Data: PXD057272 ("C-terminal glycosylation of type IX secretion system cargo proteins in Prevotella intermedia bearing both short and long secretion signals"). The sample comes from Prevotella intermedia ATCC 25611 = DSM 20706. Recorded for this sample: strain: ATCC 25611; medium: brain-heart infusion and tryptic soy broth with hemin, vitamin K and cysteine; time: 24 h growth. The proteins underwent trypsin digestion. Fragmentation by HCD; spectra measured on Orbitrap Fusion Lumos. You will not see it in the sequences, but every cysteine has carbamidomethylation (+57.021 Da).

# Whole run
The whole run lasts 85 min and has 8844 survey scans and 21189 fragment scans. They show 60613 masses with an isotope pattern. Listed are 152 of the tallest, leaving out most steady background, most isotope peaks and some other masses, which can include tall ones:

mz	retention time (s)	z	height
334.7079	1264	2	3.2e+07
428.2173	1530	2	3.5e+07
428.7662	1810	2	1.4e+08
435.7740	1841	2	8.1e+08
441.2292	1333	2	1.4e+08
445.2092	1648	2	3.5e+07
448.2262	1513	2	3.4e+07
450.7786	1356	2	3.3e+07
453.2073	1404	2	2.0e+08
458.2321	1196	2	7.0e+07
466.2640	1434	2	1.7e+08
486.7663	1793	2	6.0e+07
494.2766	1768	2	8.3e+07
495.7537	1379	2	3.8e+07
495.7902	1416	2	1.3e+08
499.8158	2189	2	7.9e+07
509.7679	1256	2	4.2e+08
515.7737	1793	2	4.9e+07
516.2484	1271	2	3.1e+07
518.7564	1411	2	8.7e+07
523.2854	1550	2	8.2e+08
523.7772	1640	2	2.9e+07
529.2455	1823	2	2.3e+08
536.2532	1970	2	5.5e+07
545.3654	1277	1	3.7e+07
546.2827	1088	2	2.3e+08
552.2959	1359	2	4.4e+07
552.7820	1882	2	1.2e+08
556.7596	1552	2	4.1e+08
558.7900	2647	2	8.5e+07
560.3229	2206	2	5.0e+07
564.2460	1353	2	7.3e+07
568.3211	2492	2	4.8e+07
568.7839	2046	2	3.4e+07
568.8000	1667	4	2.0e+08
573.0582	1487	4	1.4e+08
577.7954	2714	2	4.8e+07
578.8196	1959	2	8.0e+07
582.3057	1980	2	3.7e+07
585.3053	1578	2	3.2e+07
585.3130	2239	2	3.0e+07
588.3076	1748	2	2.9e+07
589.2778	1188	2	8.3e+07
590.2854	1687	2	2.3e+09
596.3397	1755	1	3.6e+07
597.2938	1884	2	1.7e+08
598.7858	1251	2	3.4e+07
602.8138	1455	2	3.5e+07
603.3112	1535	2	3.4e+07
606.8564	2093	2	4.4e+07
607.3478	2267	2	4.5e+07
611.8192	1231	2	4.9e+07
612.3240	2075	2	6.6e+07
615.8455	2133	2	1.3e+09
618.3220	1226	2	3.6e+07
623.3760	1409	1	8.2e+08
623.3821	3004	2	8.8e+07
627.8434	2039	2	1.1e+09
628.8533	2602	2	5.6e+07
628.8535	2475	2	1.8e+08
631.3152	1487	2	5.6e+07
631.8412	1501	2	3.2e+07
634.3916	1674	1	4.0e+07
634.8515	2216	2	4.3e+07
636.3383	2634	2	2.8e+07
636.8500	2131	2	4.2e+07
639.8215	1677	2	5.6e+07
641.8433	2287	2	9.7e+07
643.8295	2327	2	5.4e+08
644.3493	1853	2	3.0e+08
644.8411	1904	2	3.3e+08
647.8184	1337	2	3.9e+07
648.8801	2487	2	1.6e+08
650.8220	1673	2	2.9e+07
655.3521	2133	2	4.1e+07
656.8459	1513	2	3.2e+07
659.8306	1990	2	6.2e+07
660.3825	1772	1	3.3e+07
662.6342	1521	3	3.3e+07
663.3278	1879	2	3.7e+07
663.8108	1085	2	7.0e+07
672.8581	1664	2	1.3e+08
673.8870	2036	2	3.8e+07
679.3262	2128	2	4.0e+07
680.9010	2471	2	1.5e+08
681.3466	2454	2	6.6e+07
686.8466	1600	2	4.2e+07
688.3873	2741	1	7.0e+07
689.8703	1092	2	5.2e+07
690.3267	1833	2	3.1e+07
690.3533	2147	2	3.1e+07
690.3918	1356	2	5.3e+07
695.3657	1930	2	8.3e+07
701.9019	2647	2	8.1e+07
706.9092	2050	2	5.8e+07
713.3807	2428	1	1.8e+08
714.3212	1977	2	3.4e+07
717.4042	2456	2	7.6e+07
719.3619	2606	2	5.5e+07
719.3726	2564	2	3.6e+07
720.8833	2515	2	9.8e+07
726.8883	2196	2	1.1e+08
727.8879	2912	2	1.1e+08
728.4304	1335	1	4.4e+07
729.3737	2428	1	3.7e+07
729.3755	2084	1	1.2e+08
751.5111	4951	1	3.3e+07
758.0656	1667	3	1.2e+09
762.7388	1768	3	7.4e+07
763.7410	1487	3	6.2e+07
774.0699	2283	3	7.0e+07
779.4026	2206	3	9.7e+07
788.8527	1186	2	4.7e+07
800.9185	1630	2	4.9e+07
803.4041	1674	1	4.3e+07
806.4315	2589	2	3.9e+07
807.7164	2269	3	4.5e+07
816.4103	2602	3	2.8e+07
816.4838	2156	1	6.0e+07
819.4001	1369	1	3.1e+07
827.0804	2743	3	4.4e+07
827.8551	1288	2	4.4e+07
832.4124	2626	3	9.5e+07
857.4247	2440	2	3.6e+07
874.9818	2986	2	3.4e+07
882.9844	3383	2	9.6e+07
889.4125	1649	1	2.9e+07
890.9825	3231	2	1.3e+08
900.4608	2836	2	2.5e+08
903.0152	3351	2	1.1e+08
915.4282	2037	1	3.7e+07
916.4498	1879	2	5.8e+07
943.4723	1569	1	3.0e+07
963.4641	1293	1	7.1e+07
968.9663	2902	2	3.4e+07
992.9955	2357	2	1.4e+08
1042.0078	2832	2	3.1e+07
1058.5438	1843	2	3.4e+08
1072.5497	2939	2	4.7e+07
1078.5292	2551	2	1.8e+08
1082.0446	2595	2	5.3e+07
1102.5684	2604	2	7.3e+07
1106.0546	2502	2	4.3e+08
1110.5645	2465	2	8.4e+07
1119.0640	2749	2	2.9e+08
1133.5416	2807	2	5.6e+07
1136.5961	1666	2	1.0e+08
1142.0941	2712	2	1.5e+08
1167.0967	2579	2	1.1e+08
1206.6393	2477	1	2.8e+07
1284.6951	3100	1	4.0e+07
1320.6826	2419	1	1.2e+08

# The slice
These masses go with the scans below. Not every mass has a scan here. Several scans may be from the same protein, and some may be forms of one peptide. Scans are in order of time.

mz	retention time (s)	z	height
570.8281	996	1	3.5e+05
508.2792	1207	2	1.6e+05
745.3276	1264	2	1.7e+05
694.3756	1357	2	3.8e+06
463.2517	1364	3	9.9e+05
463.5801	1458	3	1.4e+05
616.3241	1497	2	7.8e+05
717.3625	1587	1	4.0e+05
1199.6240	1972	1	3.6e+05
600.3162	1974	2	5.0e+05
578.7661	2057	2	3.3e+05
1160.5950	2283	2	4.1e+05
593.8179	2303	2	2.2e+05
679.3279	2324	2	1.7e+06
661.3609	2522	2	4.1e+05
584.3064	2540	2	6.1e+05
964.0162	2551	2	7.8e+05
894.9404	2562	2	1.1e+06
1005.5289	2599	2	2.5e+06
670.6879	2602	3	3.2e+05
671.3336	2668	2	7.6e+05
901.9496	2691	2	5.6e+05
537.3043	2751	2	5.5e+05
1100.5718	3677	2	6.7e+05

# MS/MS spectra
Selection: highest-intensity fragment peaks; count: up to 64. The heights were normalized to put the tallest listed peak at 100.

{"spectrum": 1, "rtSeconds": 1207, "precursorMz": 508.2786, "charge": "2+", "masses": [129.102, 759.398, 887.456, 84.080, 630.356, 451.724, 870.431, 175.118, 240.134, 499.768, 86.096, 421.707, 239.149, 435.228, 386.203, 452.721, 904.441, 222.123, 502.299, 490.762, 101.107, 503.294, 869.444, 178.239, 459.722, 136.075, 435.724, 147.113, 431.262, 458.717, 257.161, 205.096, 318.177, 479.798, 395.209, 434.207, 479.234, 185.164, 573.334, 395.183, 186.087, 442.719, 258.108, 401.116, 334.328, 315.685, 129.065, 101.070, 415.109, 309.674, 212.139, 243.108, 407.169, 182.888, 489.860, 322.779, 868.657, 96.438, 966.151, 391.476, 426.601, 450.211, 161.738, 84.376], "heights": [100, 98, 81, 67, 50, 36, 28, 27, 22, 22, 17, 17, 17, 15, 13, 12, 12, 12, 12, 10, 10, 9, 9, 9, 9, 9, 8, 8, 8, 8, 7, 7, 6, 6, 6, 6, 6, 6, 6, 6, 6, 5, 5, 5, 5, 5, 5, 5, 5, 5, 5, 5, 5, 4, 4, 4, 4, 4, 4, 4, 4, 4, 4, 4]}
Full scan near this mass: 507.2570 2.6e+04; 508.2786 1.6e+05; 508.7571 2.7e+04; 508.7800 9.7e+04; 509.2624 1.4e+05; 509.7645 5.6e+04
Assigned peaks: y1 +R = 175.12, y2 +E[Methyl] = 318.18, y3 +L = 431.26, y4 +A = 502.30, y5 +A = 573.33, y6 +G = 630.36, y6++ = 315.69, y7 +E = 759.40, y8 +Q = 887.46, b2 +KQ = 257.16, b3 +E = 386.20, y8-H2O = 869.44, y8-NH3 = 870.43, y8-H2O++ = 435.23, y8-NH3++ = 435.72, b2-H2O = 239.15, b2-NH3 = 240.13, a1 = 101.11, precursor-NH3++ = 499.77, internal GA = 129.07, internal QE = 258.11, imm(K-NH3) = 84.08, imm(L/I) = 86.10, imm(Q) = 101.07
Possible peptides:
#1 KQEGAALE[Methyl]R (high)
From: a variant or close relative of YicC family protein (CTM62_07015, A0A2D3L7D2)

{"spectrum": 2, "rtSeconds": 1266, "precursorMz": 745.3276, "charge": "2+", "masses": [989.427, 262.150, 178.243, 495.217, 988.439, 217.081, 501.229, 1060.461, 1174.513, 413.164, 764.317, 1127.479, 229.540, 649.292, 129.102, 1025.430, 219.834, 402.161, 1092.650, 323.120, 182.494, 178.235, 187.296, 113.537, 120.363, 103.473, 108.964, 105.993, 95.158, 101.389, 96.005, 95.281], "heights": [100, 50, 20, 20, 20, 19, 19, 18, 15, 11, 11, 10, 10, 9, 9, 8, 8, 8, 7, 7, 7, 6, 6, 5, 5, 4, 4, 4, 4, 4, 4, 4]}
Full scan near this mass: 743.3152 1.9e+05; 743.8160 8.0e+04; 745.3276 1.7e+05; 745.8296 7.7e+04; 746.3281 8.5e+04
Assigned peaks: y2 +SR = 262.15, y6 = 649.29, y7 +D = 764.32, y9 +PQ = 989.43, y9++ = 495.22, y10 +A = 1060.46, y11 +N = 1174.51, b2 +TD = 217.08, b5 +VNA = 501.23, b4-NH3 = 413.16, internal QDAS = 402.16
Possible peptides:
#1 TDVNAPQDASNN[Deamidated]SR (very high)
From: 5'-Nucleotidase C-terminal domain-containing protein (CTM62_03790, A0A2D3L5T3)

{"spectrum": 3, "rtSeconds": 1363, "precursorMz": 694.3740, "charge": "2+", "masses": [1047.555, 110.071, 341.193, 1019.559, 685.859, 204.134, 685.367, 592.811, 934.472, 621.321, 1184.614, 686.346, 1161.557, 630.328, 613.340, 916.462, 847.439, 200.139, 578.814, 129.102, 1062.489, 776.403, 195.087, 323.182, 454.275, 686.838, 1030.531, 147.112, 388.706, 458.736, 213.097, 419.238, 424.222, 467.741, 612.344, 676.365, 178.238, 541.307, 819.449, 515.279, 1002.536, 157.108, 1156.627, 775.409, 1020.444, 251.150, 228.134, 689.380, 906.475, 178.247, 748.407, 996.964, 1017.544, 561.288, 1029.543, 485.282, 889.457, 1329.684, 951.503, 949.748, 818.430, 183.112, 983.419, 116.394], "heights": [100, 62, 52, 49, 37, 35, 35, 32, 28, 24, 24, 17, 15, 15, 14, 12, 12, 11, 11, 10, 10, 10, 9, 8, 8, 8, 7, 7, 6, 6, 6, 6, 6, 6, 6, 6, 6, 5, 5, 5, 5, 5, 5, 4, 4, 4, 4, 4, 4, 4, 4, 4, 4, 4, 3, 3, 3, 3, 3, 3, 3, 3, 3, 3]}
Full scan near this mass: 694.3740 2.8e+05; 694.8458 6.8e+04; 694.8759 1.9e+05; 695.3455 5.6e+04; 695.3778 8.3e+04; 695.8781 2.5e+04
Assigned peaks: y1 +K = 147.11, y2 +G = 204.13, y3 +H = 341.19, y4 +L = 454.28, y5 +S = 541.31, y6 +A = 612.34, y7 +Y = 775.41, b4 = 485.28, b5 +Q = 613.34, b6 +Y = 776.40, b6++ = 388.71, b7 +A = 847.44, b7++ = 424.22, b8 +S = 934.47, b8++ = 467.74, b9 +L = 1047.56, b10 +H = 1184.61, b10++ = 592.81, b11++ +G = 621.32, y1-H2O = 129.10, y3-H2O = 323.18, b8-H2O = 916.46, b8-H2O++ = 458.74, b9-H2O = 1029.54, b9-NH3 = 1030.53, b9-H2O++ = 515.28, a6 = 748.41, a7 = 819.45, a8 = 906.48, a9 = 1019.56, a10 = 1156.63, precursor-H2O++ = 685.37, precursor-NH3++ = 685.86, internal HG = 195.09, internal LH = 251.15, imm(H) = 110.07
Possible peptides:
#1 RNTLQYASLHGK (very high)
From: 5'-Nucleotidase C-terminal domain-containing protein (CTM62_03790, A0A2D3L5T3)

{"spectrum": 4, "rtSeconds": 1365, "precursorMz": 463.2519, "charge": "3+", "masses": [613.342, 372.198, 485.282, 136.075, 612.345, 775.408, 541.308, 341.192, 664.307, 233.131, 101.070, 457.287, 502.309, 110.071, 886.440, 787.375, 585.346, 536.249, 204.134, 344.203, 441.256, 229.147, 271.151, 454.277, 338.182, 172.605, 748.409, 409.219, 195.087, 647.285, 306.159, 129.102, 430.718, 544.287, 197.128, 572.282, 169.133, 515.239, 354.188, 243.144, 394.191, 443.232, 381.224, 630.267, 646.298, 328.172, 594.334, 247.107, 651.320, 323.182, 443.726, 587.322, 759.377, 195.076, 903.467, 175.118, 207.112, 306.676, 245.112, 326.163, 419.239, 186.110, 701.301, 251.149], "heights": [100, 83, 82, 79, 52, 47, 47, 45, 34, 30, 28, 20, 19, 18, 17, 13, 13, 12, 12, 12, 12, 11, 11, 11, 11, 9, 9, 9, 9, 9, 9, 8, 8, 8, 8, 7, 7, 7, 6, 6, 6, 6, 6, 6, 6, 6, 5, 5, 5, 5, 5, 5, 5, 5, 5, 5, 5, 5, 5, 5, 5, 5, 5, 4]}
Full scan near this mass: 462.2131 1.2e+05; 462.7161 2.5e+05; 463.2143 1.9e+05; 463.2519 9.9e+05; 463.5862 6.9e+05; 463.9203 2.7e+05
Same neutral mass as scan 3, at another charge and at about the same time. Shared peaks include scan 3's b4, b5, y2, y3, y4, y5, y6 and y7.
Assigned peaks: y2 +GK = 204.13, y3 +H = 341.19, y4 +L = 454.28, y5 +S = 541.31, y6 +A = 612.35, y6++ = 306.68, y7 +Y = 775.41, y8 +Q = 903.47, b2 +RN = 271.15, b3 +T = 372.20, b4 +L = 485.28, b4++ = 243.14, b5 +Q = 613.34, y1-H2O = 129.10, y3-H2O = 323.18, y6-H2O = 594.33, y8-NH3 = 886.44, y8-H2O++ = 443.23, y8-NH3++ = 443.73, b3-H2O = 354.19, b6-NH3 = 759.38, a3 = 344.20, a4 = 457.29, a5 = 585.35, internal HG = 195.09, internal LH = 251.15, internal SLH = 338.18, internal ASLH = 409.22, imm(Q) = 101.07, imm(H) = 110.07, imm(Y) = 136.08
Possible peptides:
#1 RNTLQYASLHGK (very high)
From: 5'-Nucleotidase C-terminal domain-containing protein (CTM62_03790, A0A2D3L5T3)

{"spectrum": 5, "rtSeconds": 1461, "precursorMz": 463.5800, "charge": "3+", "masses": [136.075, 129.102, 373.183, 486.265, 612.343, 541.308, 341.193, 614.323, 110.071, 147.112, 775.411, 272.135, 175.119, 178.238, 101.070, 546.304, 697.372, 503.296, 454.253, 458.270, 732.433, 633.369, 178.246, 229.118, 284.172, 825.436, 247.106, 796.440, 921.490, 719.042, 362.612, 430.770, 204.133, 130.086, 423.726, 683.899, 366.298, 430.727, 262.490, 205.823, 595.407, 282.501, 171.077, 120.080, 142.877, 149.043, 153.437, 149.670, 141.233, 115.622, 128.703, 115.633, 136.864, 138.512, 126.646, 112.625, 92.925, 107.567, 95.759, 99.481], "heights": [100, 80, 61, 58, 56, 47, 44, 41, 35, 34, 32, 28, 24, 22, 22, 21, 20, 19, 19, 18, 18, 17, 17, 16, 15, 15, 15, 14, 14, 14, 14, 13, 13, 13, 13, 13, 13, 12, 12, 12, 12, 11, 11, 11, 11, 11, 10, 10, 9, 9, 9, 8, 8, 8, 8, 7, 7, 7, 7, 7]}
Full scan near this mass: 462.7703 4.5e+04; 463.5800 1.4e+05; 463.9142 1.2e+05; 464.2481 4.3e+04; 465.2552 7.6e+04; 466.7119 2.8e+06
Relative to scan 4, this peptide measures about 0.98 Da heavier. The peaks in common include that scan's y2, y3, y5, y6 and y7. Shifted by that mass: that scan's b2 to 272.14, b3 to 373.18, b4 to 486.27, b5 to 614.32.
Assigned peaks: y1 +K = 147.11, y2 +G = 204.13, y3 +H = 341.19, y5 +SL = 541.31, y6 +A = 612.34, y7 +Y = 775.41, b2 +RN[Deamidated] = 272.14, b3 +T = 373.18, b4 +L = 486.27, b5 +Q = 614.32, y1-H2O = 129.10, y1-NH3 = 130.09, a4 = 458.27, imm(Q) = 101.07, imm(H) = 110.07, imm(Y) = 136.08
Possible peptides:
#1 RN[Deamidated]TLQYASLHGK (very high)
From: 5'-Nucleotidase C-terminal domain-containing protein (CTM62_03790, A0A2D3L5T3)

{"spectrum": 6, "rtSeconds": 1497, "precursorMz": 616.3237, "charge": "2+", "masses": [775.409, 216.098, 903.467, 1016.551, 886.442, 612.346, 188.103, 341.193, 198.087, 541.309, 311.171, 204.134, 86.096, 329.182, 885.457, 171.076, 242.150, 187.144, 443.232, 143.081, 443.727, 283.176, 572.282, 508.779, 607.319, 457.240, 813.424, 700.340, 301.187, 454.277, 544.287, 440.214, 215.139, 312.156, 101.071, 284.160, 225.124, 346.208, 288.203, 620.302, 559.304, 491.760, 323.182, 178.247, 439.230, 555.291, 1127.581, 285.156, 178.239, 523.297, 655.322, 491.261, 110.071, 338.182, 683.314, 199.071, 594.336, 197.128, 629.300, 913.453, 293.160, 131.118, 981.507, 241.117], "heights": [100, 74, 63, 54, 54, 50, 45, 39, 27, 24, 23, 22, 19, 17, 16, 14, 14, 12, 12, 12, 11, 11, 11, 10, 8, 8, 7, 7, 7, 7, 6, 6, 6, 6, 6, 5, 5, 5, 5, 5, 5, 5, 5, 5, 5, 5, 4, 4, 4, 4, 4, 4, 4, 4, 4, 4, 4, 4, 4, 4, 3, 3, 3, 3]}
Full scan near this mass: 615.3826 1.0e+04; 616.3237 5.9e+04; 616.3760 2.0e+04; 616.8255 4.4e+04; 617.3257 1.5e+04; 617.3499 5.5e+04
Against scan 3, the neutral mass is about 156.10 Da lighter. The peaks in common include that scan's y2, y3, y4, y5, y6 and y7. Shifted by that mass: scan 3's b4 to 329.18 (b3 here), b5 to 457.24 (b4 here), b6 to 620.30 (b5 here).
Assigned peaks: y2 +GK = 204.13, y3 +H = 341.19, y4 +L = 454.28, y5 +S = 541.31, y6 +A = 612.35, y7 +Y = 775.41, y8 +Q = 903.47, y9 +L = 1016.55, y9++ = 508.78, y10++ +T = 559.30, b2 +NT = 216.10, b3 +L = 329.18, b4 +Q = 457.24, b5 +Y = 620.30, y3-H2O = 323.18, y5-H2O = 523.30, y6-H2O = 594.34, y8-H2O = 885.46, y8-NH3 = 886.44, y8-H2O++ = 443.23, y8-NH3++ = 443.73, b2-H2O = 198.09, b2-NH3 = 199.07, b3-H2O = 311.17, b3-NH3 = 312.16, b4-H2O = 439.23, b4-NH3 = 440.21, a2 = 188.10, a3 = 301.19, precursor-H2O++ = 607.32, internal TL-CO = 187.14, internal TL-H2O = 197.13, internal TL = 215.14, internal LQ = 242.15, internal SLH = 338.18, imm(L/I) = 86.10, imm(Q) = 101.07, imm(H) = 110.07
Possible peptides:
#1 NTLQYASLHGK (very high)
From: 5'-Nucleotidase C-terminal domain-containing protein (CTM62_03790, A0A2D3L5T3)

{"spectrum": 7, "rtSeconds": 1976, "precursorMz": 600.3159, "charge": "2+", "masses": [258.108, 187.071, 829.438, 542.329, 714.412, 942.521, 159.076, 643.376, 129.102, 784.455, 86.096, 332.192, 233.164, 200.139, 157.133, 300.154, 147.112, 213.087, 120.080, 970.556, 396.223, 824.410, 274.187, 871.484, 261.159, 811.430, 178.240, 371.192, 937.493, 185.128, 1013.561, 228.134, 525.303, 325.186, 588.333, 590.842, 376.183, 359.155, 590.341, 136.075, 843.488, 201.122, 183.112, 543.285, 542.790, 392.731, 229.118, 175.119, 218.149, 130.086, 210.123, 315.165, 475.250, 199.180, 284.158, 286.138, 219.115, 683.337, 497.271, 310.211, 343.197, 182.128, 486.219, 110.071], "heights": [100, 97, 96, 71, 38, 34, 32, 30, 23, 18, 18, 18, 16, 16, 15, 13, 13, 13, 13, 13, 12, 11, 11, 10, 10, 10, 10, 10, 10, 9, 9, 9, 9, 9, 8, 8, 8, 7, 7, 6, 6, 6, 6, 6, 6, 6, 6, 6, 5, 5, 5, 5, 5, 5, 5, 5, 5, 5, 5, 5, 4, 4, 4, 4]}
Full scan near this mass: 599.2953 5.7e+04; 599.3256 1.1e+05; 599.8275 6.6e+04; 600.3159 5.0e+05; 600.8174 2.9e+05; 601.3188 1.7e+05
Assigned peaks: y1 +K = 147.11, y2 +A = 218.15, y3 +N = 332.19, y5 +PI = 542.33, y6 +T = 643.38, y7 +A = 714.41, y8 +D = 829.44, y9 +L = 942.52, y10 +A = 1013.56, b2 +DA = 187.07, b3 +A = 258.11, b4 +L = 371.19, b5 +D = 486.22, y1-H2O = 129.10, y1-NH3 = 130.09, y2-H2O = 200.14, y2-NH3 = 201.12, y3-NH3 = 315.17, y5-NH3 = 525.30, y8-H2O = 811.43, a2 = 159.08, a4 = 343.20, internal AL-CO = 157.13, internal AL = 185.13, internal LD = 229.12, internal ALD = 300.15, internal PIN = 325.19, internal PINA = 396.22, imm(L/I) = 86.10
Possible peptides:
#1 DAALDATPINAK (very high)
From: YicC family protein (CTM62_07015, A0A2D3L7D2)
Looks chimeric with: QVVSPVLVNDK (2+), giving b2 = 228.13, y3 = 376.18, y4 = 475.25, y5 = 588.33, y7 = 784.46, y8 = 871.48, y9 = 970.56

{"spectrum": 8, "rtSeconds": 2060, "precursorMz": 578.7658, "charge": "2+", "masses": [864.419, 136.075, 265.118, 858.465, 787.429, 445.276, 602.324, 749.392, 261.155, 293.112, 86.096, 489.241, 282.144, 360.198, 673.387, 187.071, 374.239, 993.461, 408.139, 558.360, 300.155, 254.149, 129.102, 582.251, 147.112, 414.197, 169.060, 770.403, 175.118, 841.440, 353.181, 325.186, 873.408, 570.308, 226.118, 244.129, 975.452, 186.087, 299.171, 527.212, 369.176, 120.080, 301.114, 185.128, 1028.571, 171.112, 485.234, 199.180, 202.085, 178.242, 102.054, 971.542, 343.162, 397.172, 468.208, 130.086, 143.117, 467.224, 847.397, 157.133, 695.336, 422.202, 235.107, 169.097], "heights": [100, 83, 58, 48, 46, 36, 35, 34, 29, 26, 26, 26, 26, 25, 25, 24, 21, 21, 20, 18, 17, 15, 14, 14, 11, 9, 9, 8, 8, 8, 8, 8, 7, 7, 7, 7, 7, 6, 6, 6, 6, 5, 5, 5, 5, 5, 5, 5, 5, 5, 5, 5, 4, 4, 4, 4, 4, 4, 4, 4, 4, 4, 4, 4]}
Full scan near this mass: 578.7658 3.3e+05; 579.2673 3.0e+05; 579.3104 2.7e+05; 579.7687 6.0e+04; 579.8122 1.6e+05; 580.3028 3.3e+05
Assigned peaks: y1 +R = 175.12, y3 +GQ = 360.20, y4 +E = 489.24, y5 +L = 602.32, y6 +F = 749.39, y7 +D = 864.42, y8 +E = 993.46, b2 +YE = 293.11, b3 +D = 408.14, y7-NH3 = 847.40, y8-H2O = 975.45, a2 = 265.12, internal EG-H2O = 169.06, internal GQ = 186.09, internal EG = 187.07, internal LEG-H2O = 282.14, internal LEG = 300.16, imm(L/I) = 86.10, imm(E) = 102.05, imm(F) = 120.08, imm(Y) = 136.08
Possible peptides:
#1 YEDFLEGQR (very high)
From: OmpH family outer membrane protein (CTM59_06875, A0A2M8TPC8)

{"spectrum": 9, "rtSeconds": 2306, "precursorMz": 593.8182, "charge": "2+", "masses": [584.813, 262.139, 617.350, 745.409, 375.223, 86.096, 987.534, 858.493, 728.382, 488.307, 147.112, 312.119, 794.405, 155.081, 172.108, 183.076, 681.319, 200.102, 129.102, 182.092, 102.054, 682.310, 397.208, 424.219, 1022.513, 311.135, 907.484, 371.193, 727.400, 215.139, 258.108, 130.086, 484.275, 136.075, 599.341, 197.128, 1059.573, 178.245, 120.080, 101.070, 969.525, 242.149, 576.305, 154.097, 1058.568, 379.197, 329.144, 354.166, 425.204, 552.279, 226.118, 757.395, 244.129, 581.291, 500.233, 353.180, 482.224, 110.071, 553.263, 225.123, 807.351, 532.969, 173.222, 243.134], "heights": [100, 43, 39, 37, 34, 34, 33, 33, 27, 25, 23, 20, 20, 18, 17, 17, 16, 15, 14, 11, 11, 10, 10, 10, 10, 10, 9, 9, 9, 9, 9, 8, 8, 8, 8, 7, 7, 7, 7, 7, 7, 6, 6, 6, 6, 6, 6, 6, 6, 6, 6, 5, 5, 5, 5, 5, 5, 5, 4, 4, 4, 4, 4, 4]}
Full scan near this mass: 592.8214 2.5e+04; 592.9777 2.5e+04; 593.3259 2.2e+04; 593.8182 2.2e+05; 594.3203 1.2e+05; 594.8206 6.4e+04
Assigned peaks: y1 +K = 147.11, y2 +D = 262.14, y3 +L = 375.22, y4 +I = 488.31, y5 +E = 617.35, y6 +Q = 745.41, y7 +L = 858.49, y8 +E = 987.53, y9 +A = 1058.57, b2 +QA = 200.10, b3 +E = 329.14, y1-H2O = 129.10, y1-NH3 = 130.09, y2-H2O = 244.13, y5-H2O = 599.34, y6-H2O = 727.40, y6-NH3 = 728.38, y8-H2O = 969.53, b2-H2O = 182.09, b2-NH3 = 183.08, b3-H2O = 311.14, b3-NH3 = 312.12, b4-H2O = 424.22, b4-NH3 = 425.20, b5-H2O = 552.28, b5-NH3 = 553.26, b6-H2O = 681.32, b6-NH3 = 682.31, b7-H2O = 794.41, b8-H2O = 907.48, b9-H2O = 1022.51, a1 = 101.07, a2 = 172.11, precursor-H2O++ = 584.81, internal EL-CO = 215.14, internal EL-H2O = 225.12, internal LQ = 242.15, internal EL = 243.13, internal QE = 258.11, internal ELQ-H2O = 353.18, internal ELQ = 371.19, internal LQEI = 484.28, internal ELQE = 500.23, imm(L/I) = 86.10, imm(E) = 102.05, y9 13C = 1059.57
Possible peptides:
#1 QAELQEILDK (very high)
From: OmpH family outer membrane protein (CTM59_06875, A0A2M8TPC8)

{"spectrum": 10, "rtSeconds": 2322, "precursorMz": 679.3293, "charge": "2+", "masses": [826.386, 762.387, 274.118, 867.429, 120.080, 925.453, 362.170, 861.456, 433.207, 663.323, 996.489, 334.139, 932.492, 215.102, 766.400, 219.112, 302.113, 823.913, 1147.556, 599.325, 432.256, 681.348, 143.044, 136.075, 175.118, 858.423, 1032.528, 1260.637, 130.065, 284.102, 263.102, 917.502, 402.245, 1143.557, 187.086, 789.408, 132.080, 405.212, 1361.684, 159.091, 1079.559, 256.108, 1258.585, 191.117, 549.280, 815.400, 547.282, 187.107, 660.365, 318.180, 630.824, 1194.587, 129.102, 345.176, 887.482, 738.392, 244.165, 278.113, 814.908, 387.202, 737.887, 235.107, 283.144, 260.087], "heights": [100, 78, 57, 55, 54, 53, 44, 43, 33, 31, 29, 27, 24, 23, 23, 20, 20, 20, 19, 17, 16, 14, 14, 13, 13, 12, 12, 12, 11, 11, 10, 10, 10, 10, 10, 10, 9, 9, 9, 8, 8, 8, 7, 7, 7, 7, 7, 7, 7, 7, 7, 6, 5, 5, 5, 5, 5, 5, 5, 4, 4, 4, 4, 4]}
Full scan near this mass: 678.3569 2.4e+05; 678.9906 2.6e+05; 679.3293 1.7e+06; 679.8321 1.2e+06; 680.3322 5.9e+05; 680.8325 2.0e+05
Assigned peaks: y1 +R = 175.12, y4 +GGI = 402.25, y5 +M[Oxidation] = 549.28, y6 +N = 663.32, y7 +Y = 826.39, y8 +V = 925.45, y9 +A = 996.49, y10 +F = 1143.56, y11 +D = 1258.59, b2 +VD = 215.10, b3 +F = 362.17, b4 +A = 433.21, y6-CH4SO = 599.33, y7-CH4SO = 762.39, y8-CH4SO = 861.46, y9-CH4SO = 932.49, y10-CH4SO = 1079.56, y11-CH4SO = 1194.59, a2 = 187.11, a4 = 405.21, internal FAV = 318.18, internal DFA = 334.14, imm(F) = 120.08, imm(Y) = 136.08
Possible peptides:
#1 VDFAVYNM[Oxidation]GGIR (very high)
From: 5'-Nucleotidase C-terminal domain-containing protein (CTM62_03790, A0A2D3L5T3)

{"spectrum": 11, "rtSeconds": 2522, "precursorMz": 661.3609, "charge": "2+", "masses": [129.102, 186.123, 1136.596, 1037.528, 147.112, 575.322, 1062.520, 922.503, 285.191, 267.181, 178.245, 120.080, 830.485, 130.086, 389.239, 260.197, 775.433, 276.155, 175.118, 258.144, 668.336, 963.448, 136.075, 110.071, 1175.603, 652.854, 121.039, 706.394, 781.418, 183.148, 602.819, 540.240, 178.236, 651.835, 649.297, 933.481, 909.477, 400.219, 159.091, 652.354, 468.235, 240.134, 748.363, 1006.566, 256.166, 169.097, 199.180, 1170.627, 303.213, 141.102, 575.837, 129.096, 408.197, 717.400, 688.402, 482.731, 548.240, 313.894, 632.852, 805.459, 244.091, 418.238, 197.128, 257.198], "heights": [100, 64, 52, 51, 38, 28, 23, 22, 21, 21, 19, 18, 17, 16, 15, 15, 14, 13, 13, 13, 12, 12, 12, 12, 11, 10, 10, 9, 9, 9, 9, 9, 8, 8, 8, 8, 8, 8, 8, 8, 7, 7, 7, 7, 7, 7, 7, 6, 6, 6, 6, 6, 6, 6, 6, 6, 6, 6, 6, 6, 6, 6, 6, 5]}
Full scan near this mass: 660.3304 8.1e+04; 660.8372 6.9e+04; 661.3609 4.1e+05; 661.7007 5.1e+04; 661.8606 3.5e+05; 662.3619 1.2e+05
Assigned peaks: y1 +K = 147.11, y2 +E = 276.16, y3 +I = 389.24, y4 +W = 575.32, y5 +L = 688.40, y6 +S = 775.43, y7 +F = 922.50, y8 +D = 1037.53, y9 +V = 1136.60, y10++ +K = 632.85, b2 +GK = 186.12, b3 +V = 285.19, b4 +D = 400.22, b8 = 933.48, b10 +IE = 1175.60, y1-H2O = 129.10, y1-NH3 = 130.09, y2-H2O = 258.14, b2-NH3 = 169.10, b3-H2O = 267.18, a3 = 257.20, precursor-H2O++ = 652.35, imm(F) = 120.08, imm(W) = 159.09, precursor-H2O++ 13C = 652.85
Possible peptides:
#1 GKVDFSLWIEK (very high)
From: YicC family protein (CTM62_07015, A0A2D3L7D2)
Looks chimeric with: VGHNPVLLLEQLSYDRK (3+), giving y2 = 303.21, b4 = 408.20, y3 = 418.24, y5 = 668.34, b7 = 717.40, y6 = 781.42, b8 = 830.49, y7 = 909.48

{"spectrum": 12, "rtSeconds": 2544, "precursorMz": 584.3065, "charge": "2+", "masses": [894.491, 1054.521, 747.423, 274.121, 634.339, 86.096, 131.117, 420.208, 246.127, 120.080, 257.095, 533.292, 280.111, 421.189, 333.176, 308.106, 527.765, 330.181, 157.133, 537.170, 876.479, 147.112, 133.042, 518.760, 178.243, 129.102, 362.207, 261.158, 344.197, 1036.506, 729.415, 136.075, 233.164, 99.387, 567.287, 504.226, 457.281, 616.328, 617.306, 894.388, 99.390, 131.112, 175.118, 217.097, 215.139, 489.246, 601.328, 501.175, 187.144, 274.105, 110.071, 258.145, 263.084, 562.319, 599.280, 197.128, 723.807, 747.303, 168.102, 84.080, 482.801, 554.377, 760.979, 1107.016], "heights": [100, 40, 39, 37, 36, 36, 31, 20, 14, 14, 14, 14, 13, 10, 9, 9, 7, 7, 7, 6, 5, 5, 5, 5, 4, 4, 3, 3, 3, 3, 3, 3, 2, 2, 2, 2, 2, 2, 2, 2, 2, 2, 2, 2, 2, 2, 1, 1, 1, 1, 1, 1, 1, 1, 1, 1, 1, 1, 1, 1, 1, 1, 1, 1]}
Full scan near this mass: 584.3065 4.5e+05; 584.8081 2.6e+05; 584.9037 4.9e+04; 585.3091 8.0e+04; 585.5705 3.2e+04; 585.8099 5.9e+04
Assigned peaks: y1 +K = 147.11, y3 +GE = 333.18, y4 +S = 420.21, y5 +L = 533.29, y6 +T = 634.34, y7 +L = 747.42, y8 +F = 894.49, y9 +C = 1054.52, y9++ = 527.77, b2 +IC = 274.12, b3 +F = 421.19, y1-H2O = 129.10, y2-H2O = 258.15, y6-H2O = 616.33, y7-H2O = 729.42, y8-H2O = 876.48, y9-H2O = 1036.51, y9-H2O++ = 518.76, b5-H2O = 617.31, a2 = 246.13, internal LT-CO = 187.14, internal LT-H2O = 197.13, internal LT = 215.14, internal FL-CO = 233.16, internal FL = 261.16, internal SGE = 274.11, internal CF-CO = 280.11, internal CF = 308.11, internal FLT-H2O = 344.20, internal FLT = 362.21, imm(K-NH3) = 84.08, imm(L/I) = 86.10, imm(F) = 120.08, imm(C(cam)) = 133.04
Possible peptides:
#1 ICFLTLSGEK (very high)
From: 5'-Nucleotidase C-terminal domain-containing protein (CTM62_03790, A0A2D3L5T3)

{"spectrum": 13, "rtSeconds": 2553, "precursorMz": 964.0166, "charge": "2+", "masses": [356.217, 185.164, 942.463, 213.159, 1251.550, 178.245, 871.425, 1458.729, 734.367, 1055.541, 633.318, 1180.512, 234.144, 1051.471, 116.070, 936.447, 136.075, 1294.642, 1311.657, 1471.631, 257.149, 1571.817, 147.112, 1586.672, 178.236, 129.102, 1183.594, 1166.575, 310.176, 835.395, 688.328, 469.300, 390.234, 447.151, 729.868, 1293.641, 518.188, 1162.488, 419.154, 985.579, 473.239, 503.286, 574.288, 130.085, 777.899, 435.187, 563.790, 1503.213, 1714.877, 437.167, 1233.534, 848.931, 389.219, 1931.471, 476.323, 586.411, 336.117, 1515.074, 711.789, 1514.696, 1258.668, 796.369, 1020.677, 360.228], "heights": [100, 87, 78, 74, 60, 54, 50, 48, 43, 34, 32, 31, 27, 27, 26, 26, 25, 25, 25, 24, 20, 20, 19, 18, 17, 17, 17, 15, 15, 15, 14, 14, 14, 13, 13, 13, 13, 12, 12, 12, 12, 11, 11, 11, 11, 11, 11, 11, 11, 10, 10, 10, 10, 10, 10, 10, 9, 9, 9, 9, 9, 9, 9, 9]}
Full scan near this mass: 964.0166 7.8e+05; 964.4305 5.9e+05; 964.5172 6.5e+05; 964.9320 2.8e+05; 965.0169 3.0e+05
Assigned peaks: y1 +K = 147.11, y2 +S = 234.14, y4 +GV = 390.23, y7 +GGE = 633.32, y8 +T = 734.37, y9 +H = 871.43, y10 +A = 942.46, y11 +I = 1055.54, y12 +Q = 1183.59, y13 +Q = 1311.66, y14 +F = 1458.73, y14++ = 729.87, y15 +L = 1571.82, y16 +E[Methyl] = 1714.88, b2 +VL = 213.16, b3 +E[Methyl] = 356.22, b4 +L = 469.30, y1-H2O = 129.10, y1-NH3 = 130.09, y12-NH3 = 1166.58, y13-H2O = 1293.64, y13-NH3 = 1294.64, y15-NH3++ = 777.90, y16-H2O++ = 848.93, a2 = 185.16, internal LE[Methyl] = 257.15, internal LFQ = 389.22
Possible peptides:
#1 VLE[Methyl]LFQQIAHTGGEGVSK (high)
From: 5'-Nucleotidase C-terminal domain-containing protein (CTM62_03790, A0A2D3L5T3)

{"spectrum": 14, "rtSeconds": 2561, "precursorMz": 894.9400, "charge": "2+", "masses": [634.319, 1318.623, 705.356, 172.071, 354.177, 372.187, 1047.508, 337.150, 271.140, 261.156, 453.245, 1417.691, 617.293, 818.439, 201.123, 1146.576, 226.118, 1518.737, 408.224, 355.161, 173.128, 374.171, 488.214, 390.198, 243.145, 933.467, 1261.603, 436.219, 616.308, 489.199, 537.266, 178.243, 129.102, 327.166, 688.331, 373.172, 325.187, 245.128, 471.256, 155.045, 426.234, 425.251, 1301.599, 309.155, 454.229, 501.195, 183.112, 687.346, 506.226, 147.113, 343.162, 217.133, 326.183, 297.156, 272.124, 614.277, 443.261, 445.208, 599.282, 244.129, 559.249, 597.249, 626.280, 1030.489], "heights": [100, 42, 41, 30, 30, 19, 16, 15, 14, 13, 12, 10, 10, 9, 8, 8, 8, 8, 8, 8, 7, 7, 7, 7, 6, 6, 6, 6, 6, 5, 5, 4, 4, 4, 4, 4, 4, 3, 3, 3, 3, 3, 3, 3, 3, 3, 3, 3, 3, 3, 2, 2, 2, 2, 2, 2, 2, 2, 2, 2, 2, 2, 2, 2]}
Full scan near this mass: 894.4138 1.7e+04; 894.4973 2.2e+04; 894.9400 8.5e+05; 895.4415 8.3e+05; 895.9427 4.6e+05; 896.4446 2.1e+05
Assigned peaks: y1 +K = 147.11, y2 +N = 261.16, y3 +E = 390.20, y4 +F = 537.27, y5 +P = 634.32, y6 +A = 705.36, y7 +I = 818.44, y8 +D = 933.47, y9 +N = 1047.51, y10 +V = 1146.58, y11 +D = 1261.60, y12 +G = 1318.62, y13 +V = 1417.69, y14 +T = 1518.74, b2 +GN = 172.07, b3 +V = 271.14, b4 +T = 372.19, b5 +V = 471.26, y1-H2O = 129.10, y2-NH3 = 244.13, y3-NH3 = 373.17, y5-H2O = 616.31, y5-NH3 = 617.29, y6-H2O = 687.35, y6-NH3 = 688.33, y9-NH3 = 1030.49, y12-NH3 = 1301.60, b2-NH3 = 155.05, b4-H2O = 354.18, b4-NH3 = 355.16, b5-H2O = 453.25, b5-NH3 = 454.23, b7-NH3 = 626.28, a3 = 243.15, a5 = 443.26, internal VT-CO = 173.13, internal VT-H2O = 183.11, internal VT = 201.12, internal PF-CO = 217.13, internal PF = 245.13, internal VGD = 272.12, internal NDI = 343.16, internal PFE = 374.17, internal APFE = 445.21, internal PFEN = 488.21
Possible peptides:
#1 GNVTVGDVNDIAPFENK (very high)
From: 5'-Nucleotidase C-terminal domain-containing protein (CTM62_03790, A0A2D3L5T3)

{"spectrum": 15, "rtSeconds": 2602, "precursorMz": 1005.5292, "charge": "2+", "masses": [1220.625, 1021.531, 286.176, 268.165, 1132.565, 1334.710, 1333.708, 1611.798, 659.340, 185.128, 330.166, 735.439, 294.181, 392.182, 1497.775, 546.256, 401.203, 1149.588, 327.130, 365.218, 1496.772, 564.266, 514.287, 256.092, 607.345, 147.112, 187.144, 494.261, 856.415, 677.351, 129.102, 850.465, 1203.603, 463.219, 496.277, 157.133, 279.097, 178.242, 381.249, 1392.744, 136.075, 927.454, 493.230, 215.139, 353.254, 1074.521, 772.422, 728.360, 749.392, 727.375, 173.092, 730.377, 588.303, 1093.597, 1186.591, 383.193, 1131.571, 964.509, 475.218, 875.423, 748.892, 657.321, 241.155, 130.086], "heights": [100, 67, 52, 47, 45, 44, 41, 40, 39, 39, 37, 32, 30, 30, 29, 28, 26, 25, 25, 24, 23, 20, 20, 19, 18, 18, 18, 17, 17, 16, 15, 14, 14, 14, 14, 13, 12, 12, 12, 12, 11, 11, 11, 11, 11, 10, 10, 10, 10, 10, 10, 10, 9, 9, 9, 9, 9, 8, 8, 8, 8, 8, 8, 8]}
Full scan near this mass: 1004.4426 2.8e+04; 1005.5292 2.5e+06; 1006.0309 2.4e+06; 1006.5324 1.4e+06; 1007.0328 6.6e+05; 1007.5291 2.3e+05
Assigned peaks: y1 +K = 147.11, y2 +F = 294.18, y3 +A = 365.22, y4 +E = 494.26, y5 +L = 607.35, y6 +K = 735.44, y7 +D = 850.47, y8 +N = 964.51, y9 +G = 1021.53, y10 +Q = 1149.59, y11 +A = 1220.63, y12 +L = 1333.71, y13 +Y = 1496.77, y13++ = 748.89, y14 +D = 1611.80, b2 +IA = 185.13, b3 +T = 286.18, b5 +ID = 514.29, b6 +Y = 677.35, y1-H2O = 129.10, y1-NH3 = 130.09, y10-H2O = 1131.57, y10-NH3 = 1132.57, y11-NH3 = 1203.60, b3-H2O = 268.17, b4-H2O = 381.25, b5-H2O = 496.28, b6-H2O = 659.34, b7-H2O = 772.42, a2 = 157.13, internal AT = 173.09, internal TI-CO = 187.14, internal TI = 215.14, internal DY = 279.10, internal TID = 330.17, internal IDY = 392.18, internal ATID = 401.20, internal DYLA = 463.22, internal TIDY = 493.23, imm(Y) = 136.08, y13++ 13C = 749.39, y12 13C = 1334.71, y13 13C = 1497.78
Possible peptides:
#1 IATIDYLAQGNDKLEAFK (very high)
From: 5'-Nucleotidase C-terminal domain-containing protein (CTM62_03790, A0A2D3L5T3)

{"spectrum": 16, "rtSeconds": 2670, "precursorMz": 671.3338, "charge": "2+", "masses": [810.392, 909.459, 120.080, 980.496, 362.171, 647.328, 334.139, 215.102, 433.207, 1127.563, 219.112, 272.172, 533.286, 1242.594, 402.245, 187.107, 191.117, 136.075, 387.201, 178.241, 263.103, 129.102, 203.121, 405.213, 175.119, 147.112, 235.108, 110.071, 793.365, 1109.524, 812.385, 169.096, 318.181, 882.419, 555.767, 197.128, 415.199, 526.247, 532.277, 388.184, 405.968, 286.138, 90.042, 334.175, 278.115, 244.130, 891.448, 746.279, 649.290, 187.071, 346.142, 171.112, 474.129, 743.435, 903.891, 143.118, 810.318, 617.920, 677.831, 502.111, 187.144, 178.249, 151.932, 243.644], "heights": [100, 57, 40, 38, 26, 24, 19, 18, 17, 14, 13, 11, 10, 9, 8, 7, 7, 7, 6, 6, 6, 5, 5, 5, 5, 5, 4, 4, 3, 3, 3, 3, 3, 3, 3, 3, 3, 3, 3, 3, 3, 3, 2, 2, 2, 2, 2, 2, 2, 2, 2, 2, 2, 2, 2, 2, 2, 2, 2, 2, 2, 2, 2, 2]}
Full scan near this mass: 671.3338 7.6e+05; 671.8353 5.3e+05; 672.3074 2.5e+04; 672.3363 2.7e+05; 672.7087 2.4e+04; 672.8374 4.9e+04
Relative to scan 10, the neutral mass is about 15.99 Da lighter. The peaks in common include that scan's b2, b3, b4, y1 and y4. Shifted by that mass: that scan's y5 to 533.29, y6 to 647.33, y7 to 810.39, y8 to 909.46, y9 to 980.50.
Assigned peaks: y1 +R = 175.12, y4 +GGI = 402.25, y5 +M = 533.29, y6 +N = 647.33, y7 +Y = 810.39, y8 +V = 909.46, y9 +A = 980.50, y10 +F = 1127.56, y11 +D = 1242.59, b2 +VD = 215.10, b3 +F = 362.17, b4 +A = 433.21, b5 +V = 532.28, y7-NH3 = 793.37, y10-NH3++ = 555.77, b4-H2O = 415.20, a2 = 187.11, a3 = 334.18, a4 = 405.21, internal AV-CO = 143.12, internal AV = 171.11, internal FA-CO = 191.12, internal FA = 219.11, internal DF-CO = 235.11, internal DF = 263.10, internal YN = 278.12, internal FAV = 318.18, internal DFA = 334.14, imm(F) = 120.08, imm(Y) = 136.08
Possible peptides:
#1 VDFAVYNMGGIR (very high)
From: 5'-Nucleotidase C-terminal domain-containing protein (CTM62_03790, A0A2D3L5T3)

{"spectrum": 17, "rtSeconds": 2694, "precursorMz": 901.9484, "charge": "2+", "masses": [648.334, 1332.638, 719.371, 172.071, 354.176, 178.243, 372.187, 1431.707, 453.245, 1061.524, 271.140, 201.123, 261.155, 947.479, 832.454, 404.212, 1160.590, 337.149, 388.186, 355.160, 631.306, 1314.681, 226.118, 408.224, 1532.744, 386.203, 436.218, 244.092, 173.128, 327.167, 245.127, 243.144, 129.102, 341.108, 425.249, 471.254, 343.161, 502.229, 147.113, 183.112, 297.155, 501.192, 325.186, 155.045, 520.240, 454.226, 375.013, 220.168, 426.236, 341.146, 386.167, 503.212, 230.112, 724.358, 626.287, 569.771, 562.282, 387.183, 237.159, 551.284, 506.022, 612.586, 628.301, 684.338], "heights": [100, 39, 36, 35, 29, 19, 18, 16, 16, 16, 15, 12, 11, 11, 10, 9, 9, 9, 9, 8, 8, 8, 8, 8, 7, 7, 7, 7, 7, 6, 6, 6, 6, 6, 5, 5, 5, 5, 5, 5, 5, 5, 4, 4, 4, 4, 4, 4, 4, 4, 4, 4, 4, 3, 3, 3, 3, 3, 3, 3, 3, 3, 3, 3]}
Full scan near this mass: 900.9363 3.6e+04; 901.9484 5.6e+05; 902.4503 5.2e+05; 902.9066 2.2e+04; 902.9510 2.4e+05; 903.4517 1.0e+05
Against scan 14, this peptide measures about 14.02 Da heavier. Shared peaks include scan 14's b2, b3, b4, b5, y1 and y2. Moved by the same mass: scan 14's y3 to 404.21, y4 to 551.28, y5 to 648.33, y6 to 719.37, y7 to 832.45.
Assigned peaks: y1 +K = 147.11, y2 +N = 261.16, y3 +E[Methyl] = 404.21, y4 +F = 551.28, y5 +P = 648.33, y6 +A = 719.37, y7 +I = 832.45, y8 +D = 947.48, y9 +N = 1061.52, y10 +V = 1160.59, y12 +GD = 1332.64, y13 +V = 1431.71, y14 +T = 1532.74, b2 +GN = 172.07, b3 +V = 271.14, b4 +T = 372.19, b5 +V = 471.25, y1-H2O = 129.10, y3-H2O = 386.20, y3-NH3 = 387.18, y5-NH3 = 631.31, b2-NH3 = 155.05, b4-H2O = 354.18, b4-NH3 = 355.16, b5-H2O = 453.25, b5-NH3 = 454.23, b8-H2O = 724.36, a3 = 243.14, internal VT-CO = 173.13, internal VT-H2O = 183.11, internal VT = 201.12, internal PF = 245.13, internal NDI = 343.16, internal GDVN = 386.17, internal PFE[Methyl] = 388.19, internal PFE[Methyl]N = 502.23
Possible peptides:
#1 GNVTVGDVNDIAPFE[Methyl]NK (high)
From: 5'-Nucleotidase C-terminal domain-containing protein (CTM62_03790, A0A2D3L5T3)

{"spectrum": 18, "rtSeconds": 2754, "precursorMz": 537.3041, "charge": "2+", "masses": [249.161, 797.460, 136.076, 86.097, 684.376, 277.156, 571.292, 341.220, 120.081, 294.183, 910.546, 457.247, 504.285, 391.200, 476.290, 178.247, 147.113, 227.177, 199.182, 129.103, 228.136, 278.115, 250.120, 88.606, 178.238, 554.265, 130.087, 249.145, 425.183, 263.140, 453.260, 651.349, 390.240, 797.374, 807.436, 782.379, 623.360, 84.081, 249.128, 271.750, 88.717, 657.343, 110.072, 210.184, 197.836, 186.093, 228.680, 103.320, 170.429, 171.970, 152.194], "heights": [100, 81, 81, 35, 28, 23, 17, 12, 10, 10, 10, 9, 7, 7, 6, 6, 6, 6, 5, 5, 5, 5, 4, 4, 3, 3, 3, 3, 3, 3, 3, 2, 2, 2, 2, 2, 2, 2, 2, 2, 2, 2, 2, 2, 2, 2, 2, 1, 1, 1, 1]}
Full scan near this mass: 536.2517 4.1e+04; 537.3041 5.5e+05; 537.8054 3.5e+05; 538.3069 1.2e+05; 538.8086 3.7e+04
Assigned peaks: y1 +K = 147.11, y2 +F = 294.18, y3 +Y = 457.25, y4 +N = 571.29, y5 +L = 684.38, y6 +I = 797.46, y7 +I = 910.55, b2 +YI = 277.16, b3 +I = 390.24, y1-H2O = 129.10, y1-NH3 = 130.09, y4-NH3 = 554.27, a2 = 249.16, internal II-CO = 199.18, internal II = 227.18, internal LN = 228.14, internal NY-CO = 250.12, internal NY = 278.12, internal ILN = 341.22, internal LNY = 391.20, internal NYF = 425.18, internal ILNY = 504.29, imm(K-NH3) = 84.08, imm(L/I) = 86.10, imm(F) = 120.08, imm(Y) = 136.08
Possible peptides:
#1 YIILNYFK (very high)
From: 5'-Nucleotidase C-terminal domain-containing protein (CTM62_03790, A0A2D3L5T3)

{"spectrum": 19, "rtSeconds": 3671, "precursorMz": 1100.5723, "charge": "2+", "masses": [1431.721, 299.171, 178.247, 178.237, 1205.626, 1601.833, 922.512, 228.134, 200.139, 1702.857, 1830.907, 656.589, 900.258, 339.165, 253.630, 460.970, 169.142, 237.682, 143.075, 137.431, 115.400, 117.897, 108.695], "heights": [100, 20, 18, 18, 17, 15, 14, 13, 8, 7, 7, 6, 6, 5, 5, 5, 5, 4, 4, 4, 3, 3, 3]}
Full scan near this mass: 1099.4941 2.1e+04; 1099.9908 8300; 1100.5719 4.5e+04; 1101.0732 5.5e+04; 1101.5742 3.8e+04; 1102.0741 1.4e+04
Assigned peaks: y7 = 922.51, y10 +PAD = 1205.63, y12 +PE = 1431.72, y14 +GI = 1601.83, y15 +T = 1702.86, y16 +Q = 1830.91, b2 +NI = 228.13, b3 +A = 299.17, a2 = 200.14
Possible peptides:
#1 NIAAQTGIPEPADWFSTLLR (high)
From: YicC family protein (CTM62_07015, A0A2D3L7D2)

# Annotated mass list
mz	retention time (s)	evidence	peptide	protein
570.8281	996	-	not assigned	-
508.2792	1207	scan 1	KQEGAALE[Methyl]R	a variant or close relative of YicC family protein (A0A2D3L7D2)
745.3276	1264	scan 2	TDVNAPQDASNN[Deamidated]SR	5'-Nucleotidase C-terminal domain-containing protein (A0A2D3L5T3)
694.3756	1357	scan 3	RNTLQYASLHGK	5'-Nucleotidase C-terminal domain-containing protein (A0A2D3L5T3)
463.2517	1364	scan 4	RNTLQYASLHGK	5'-Nucleotidase C-terminal domain-containing protein (A0A2D3L5T3)
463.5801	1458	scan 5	RN[Deamidated]TLQYASLHGK	5'-Nucleotidase C-terminal domain-containing protein (A0A2D3L5T3)
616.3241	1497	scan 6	NTLQYASLHGK	5'-Nucleotidase C-terminal domain-containing protein (A0A2D3L5T3)
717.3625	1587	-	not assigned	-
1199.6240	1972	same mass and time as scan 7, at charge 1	DAALDATPINAK	YicC family protein (A0A2D3L7D2)
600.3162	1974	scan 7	DAALDATPINAK	YicC family protein (A0A2D3L7D2)
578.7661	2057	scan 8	YEDFLEGQR	OmpH family outer membrane protein (A0A2M8TPC8)
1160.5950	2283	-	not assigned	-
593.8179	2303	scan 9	QAELQEILDK	OmpH family outer membrane protein (A0A2M8TPC8)
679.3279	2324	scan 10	VDFAVYNM[Oxidation]GGIR	5'-Nucleotidase C-terminal domain-containing protein (A0A2D3L5T3)
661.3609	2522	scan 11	GKVDFSLWIEK	YicC family protein (A0A2D3L7D2)
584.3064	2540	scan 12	ICFLTLSGEK	5'-Nucleotidase C-terminal domain-containing protein (A0A2D3L5T3)
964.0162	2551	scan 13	VLE[Methyl]LFQQIAHTGGEGVSK	5'-Nucleotidase C-terminal domain-containing protein (A0A2D3L5T3)
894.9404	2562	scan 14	GNVTVGDVNDIAPFENK	5'-Nucleotidase C-terminal domain-containing protein (A0A2D3L5T3)
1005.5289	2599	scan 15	IATIDYLAQGNDKLEAFK	5'-Nucleotidase C-terminal domain-containing protein (A0A2D3L5T3)
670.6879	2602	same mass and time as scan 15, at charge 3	IATIDYLAQGNDKLEAFK	5'-Nucleotidase C-terminal domain-containing protein (A0A2D3L5T3)
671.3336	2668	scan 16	VDFAVYNMGGIR	5'-Nucleotidase C-terminal domain-containing protein (A0A2D3L5T3)
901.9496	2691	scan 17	GNVTVGDVNDIAPFE[Methyl]NK	5'-Nucleotidase C-terminal domain-containing protein (A0A2D3L5T3)
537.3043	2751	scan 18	YIILNYFK	5'-Nucleotidase C-terminal domain-containing protein (A0A2D3L5T3)
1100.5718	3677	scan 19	NIAAQTGIPEPADWFSTLLR	YicC family protein (A0A2D3L7D2)

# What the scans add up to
- Scans 1, 7, 11 and 19: 4 peptides of YicC family protein (CTM62_07015, A0A2D3L7D2) or of its close relatives.
- Scans 2, 3, 4, 5, 6, 10, 12, 13, 14, 15, 16, 17 and 18: 9 peptides of 5'-Nucleotidase C-terminal domain-containing protein (CTM62_03790, A0A2D3L5T3). These scans cover residues 105-116, 122-166, 175-186, 196-213 and 216-237 of its 269 residues.
- Scans 8 and 9: 2 peptides of OmpH family outer membrane protein (CTM59_06875, A0A2M8TPC8). These scans cover residues 70-78 and 89-98 of its 169 residues.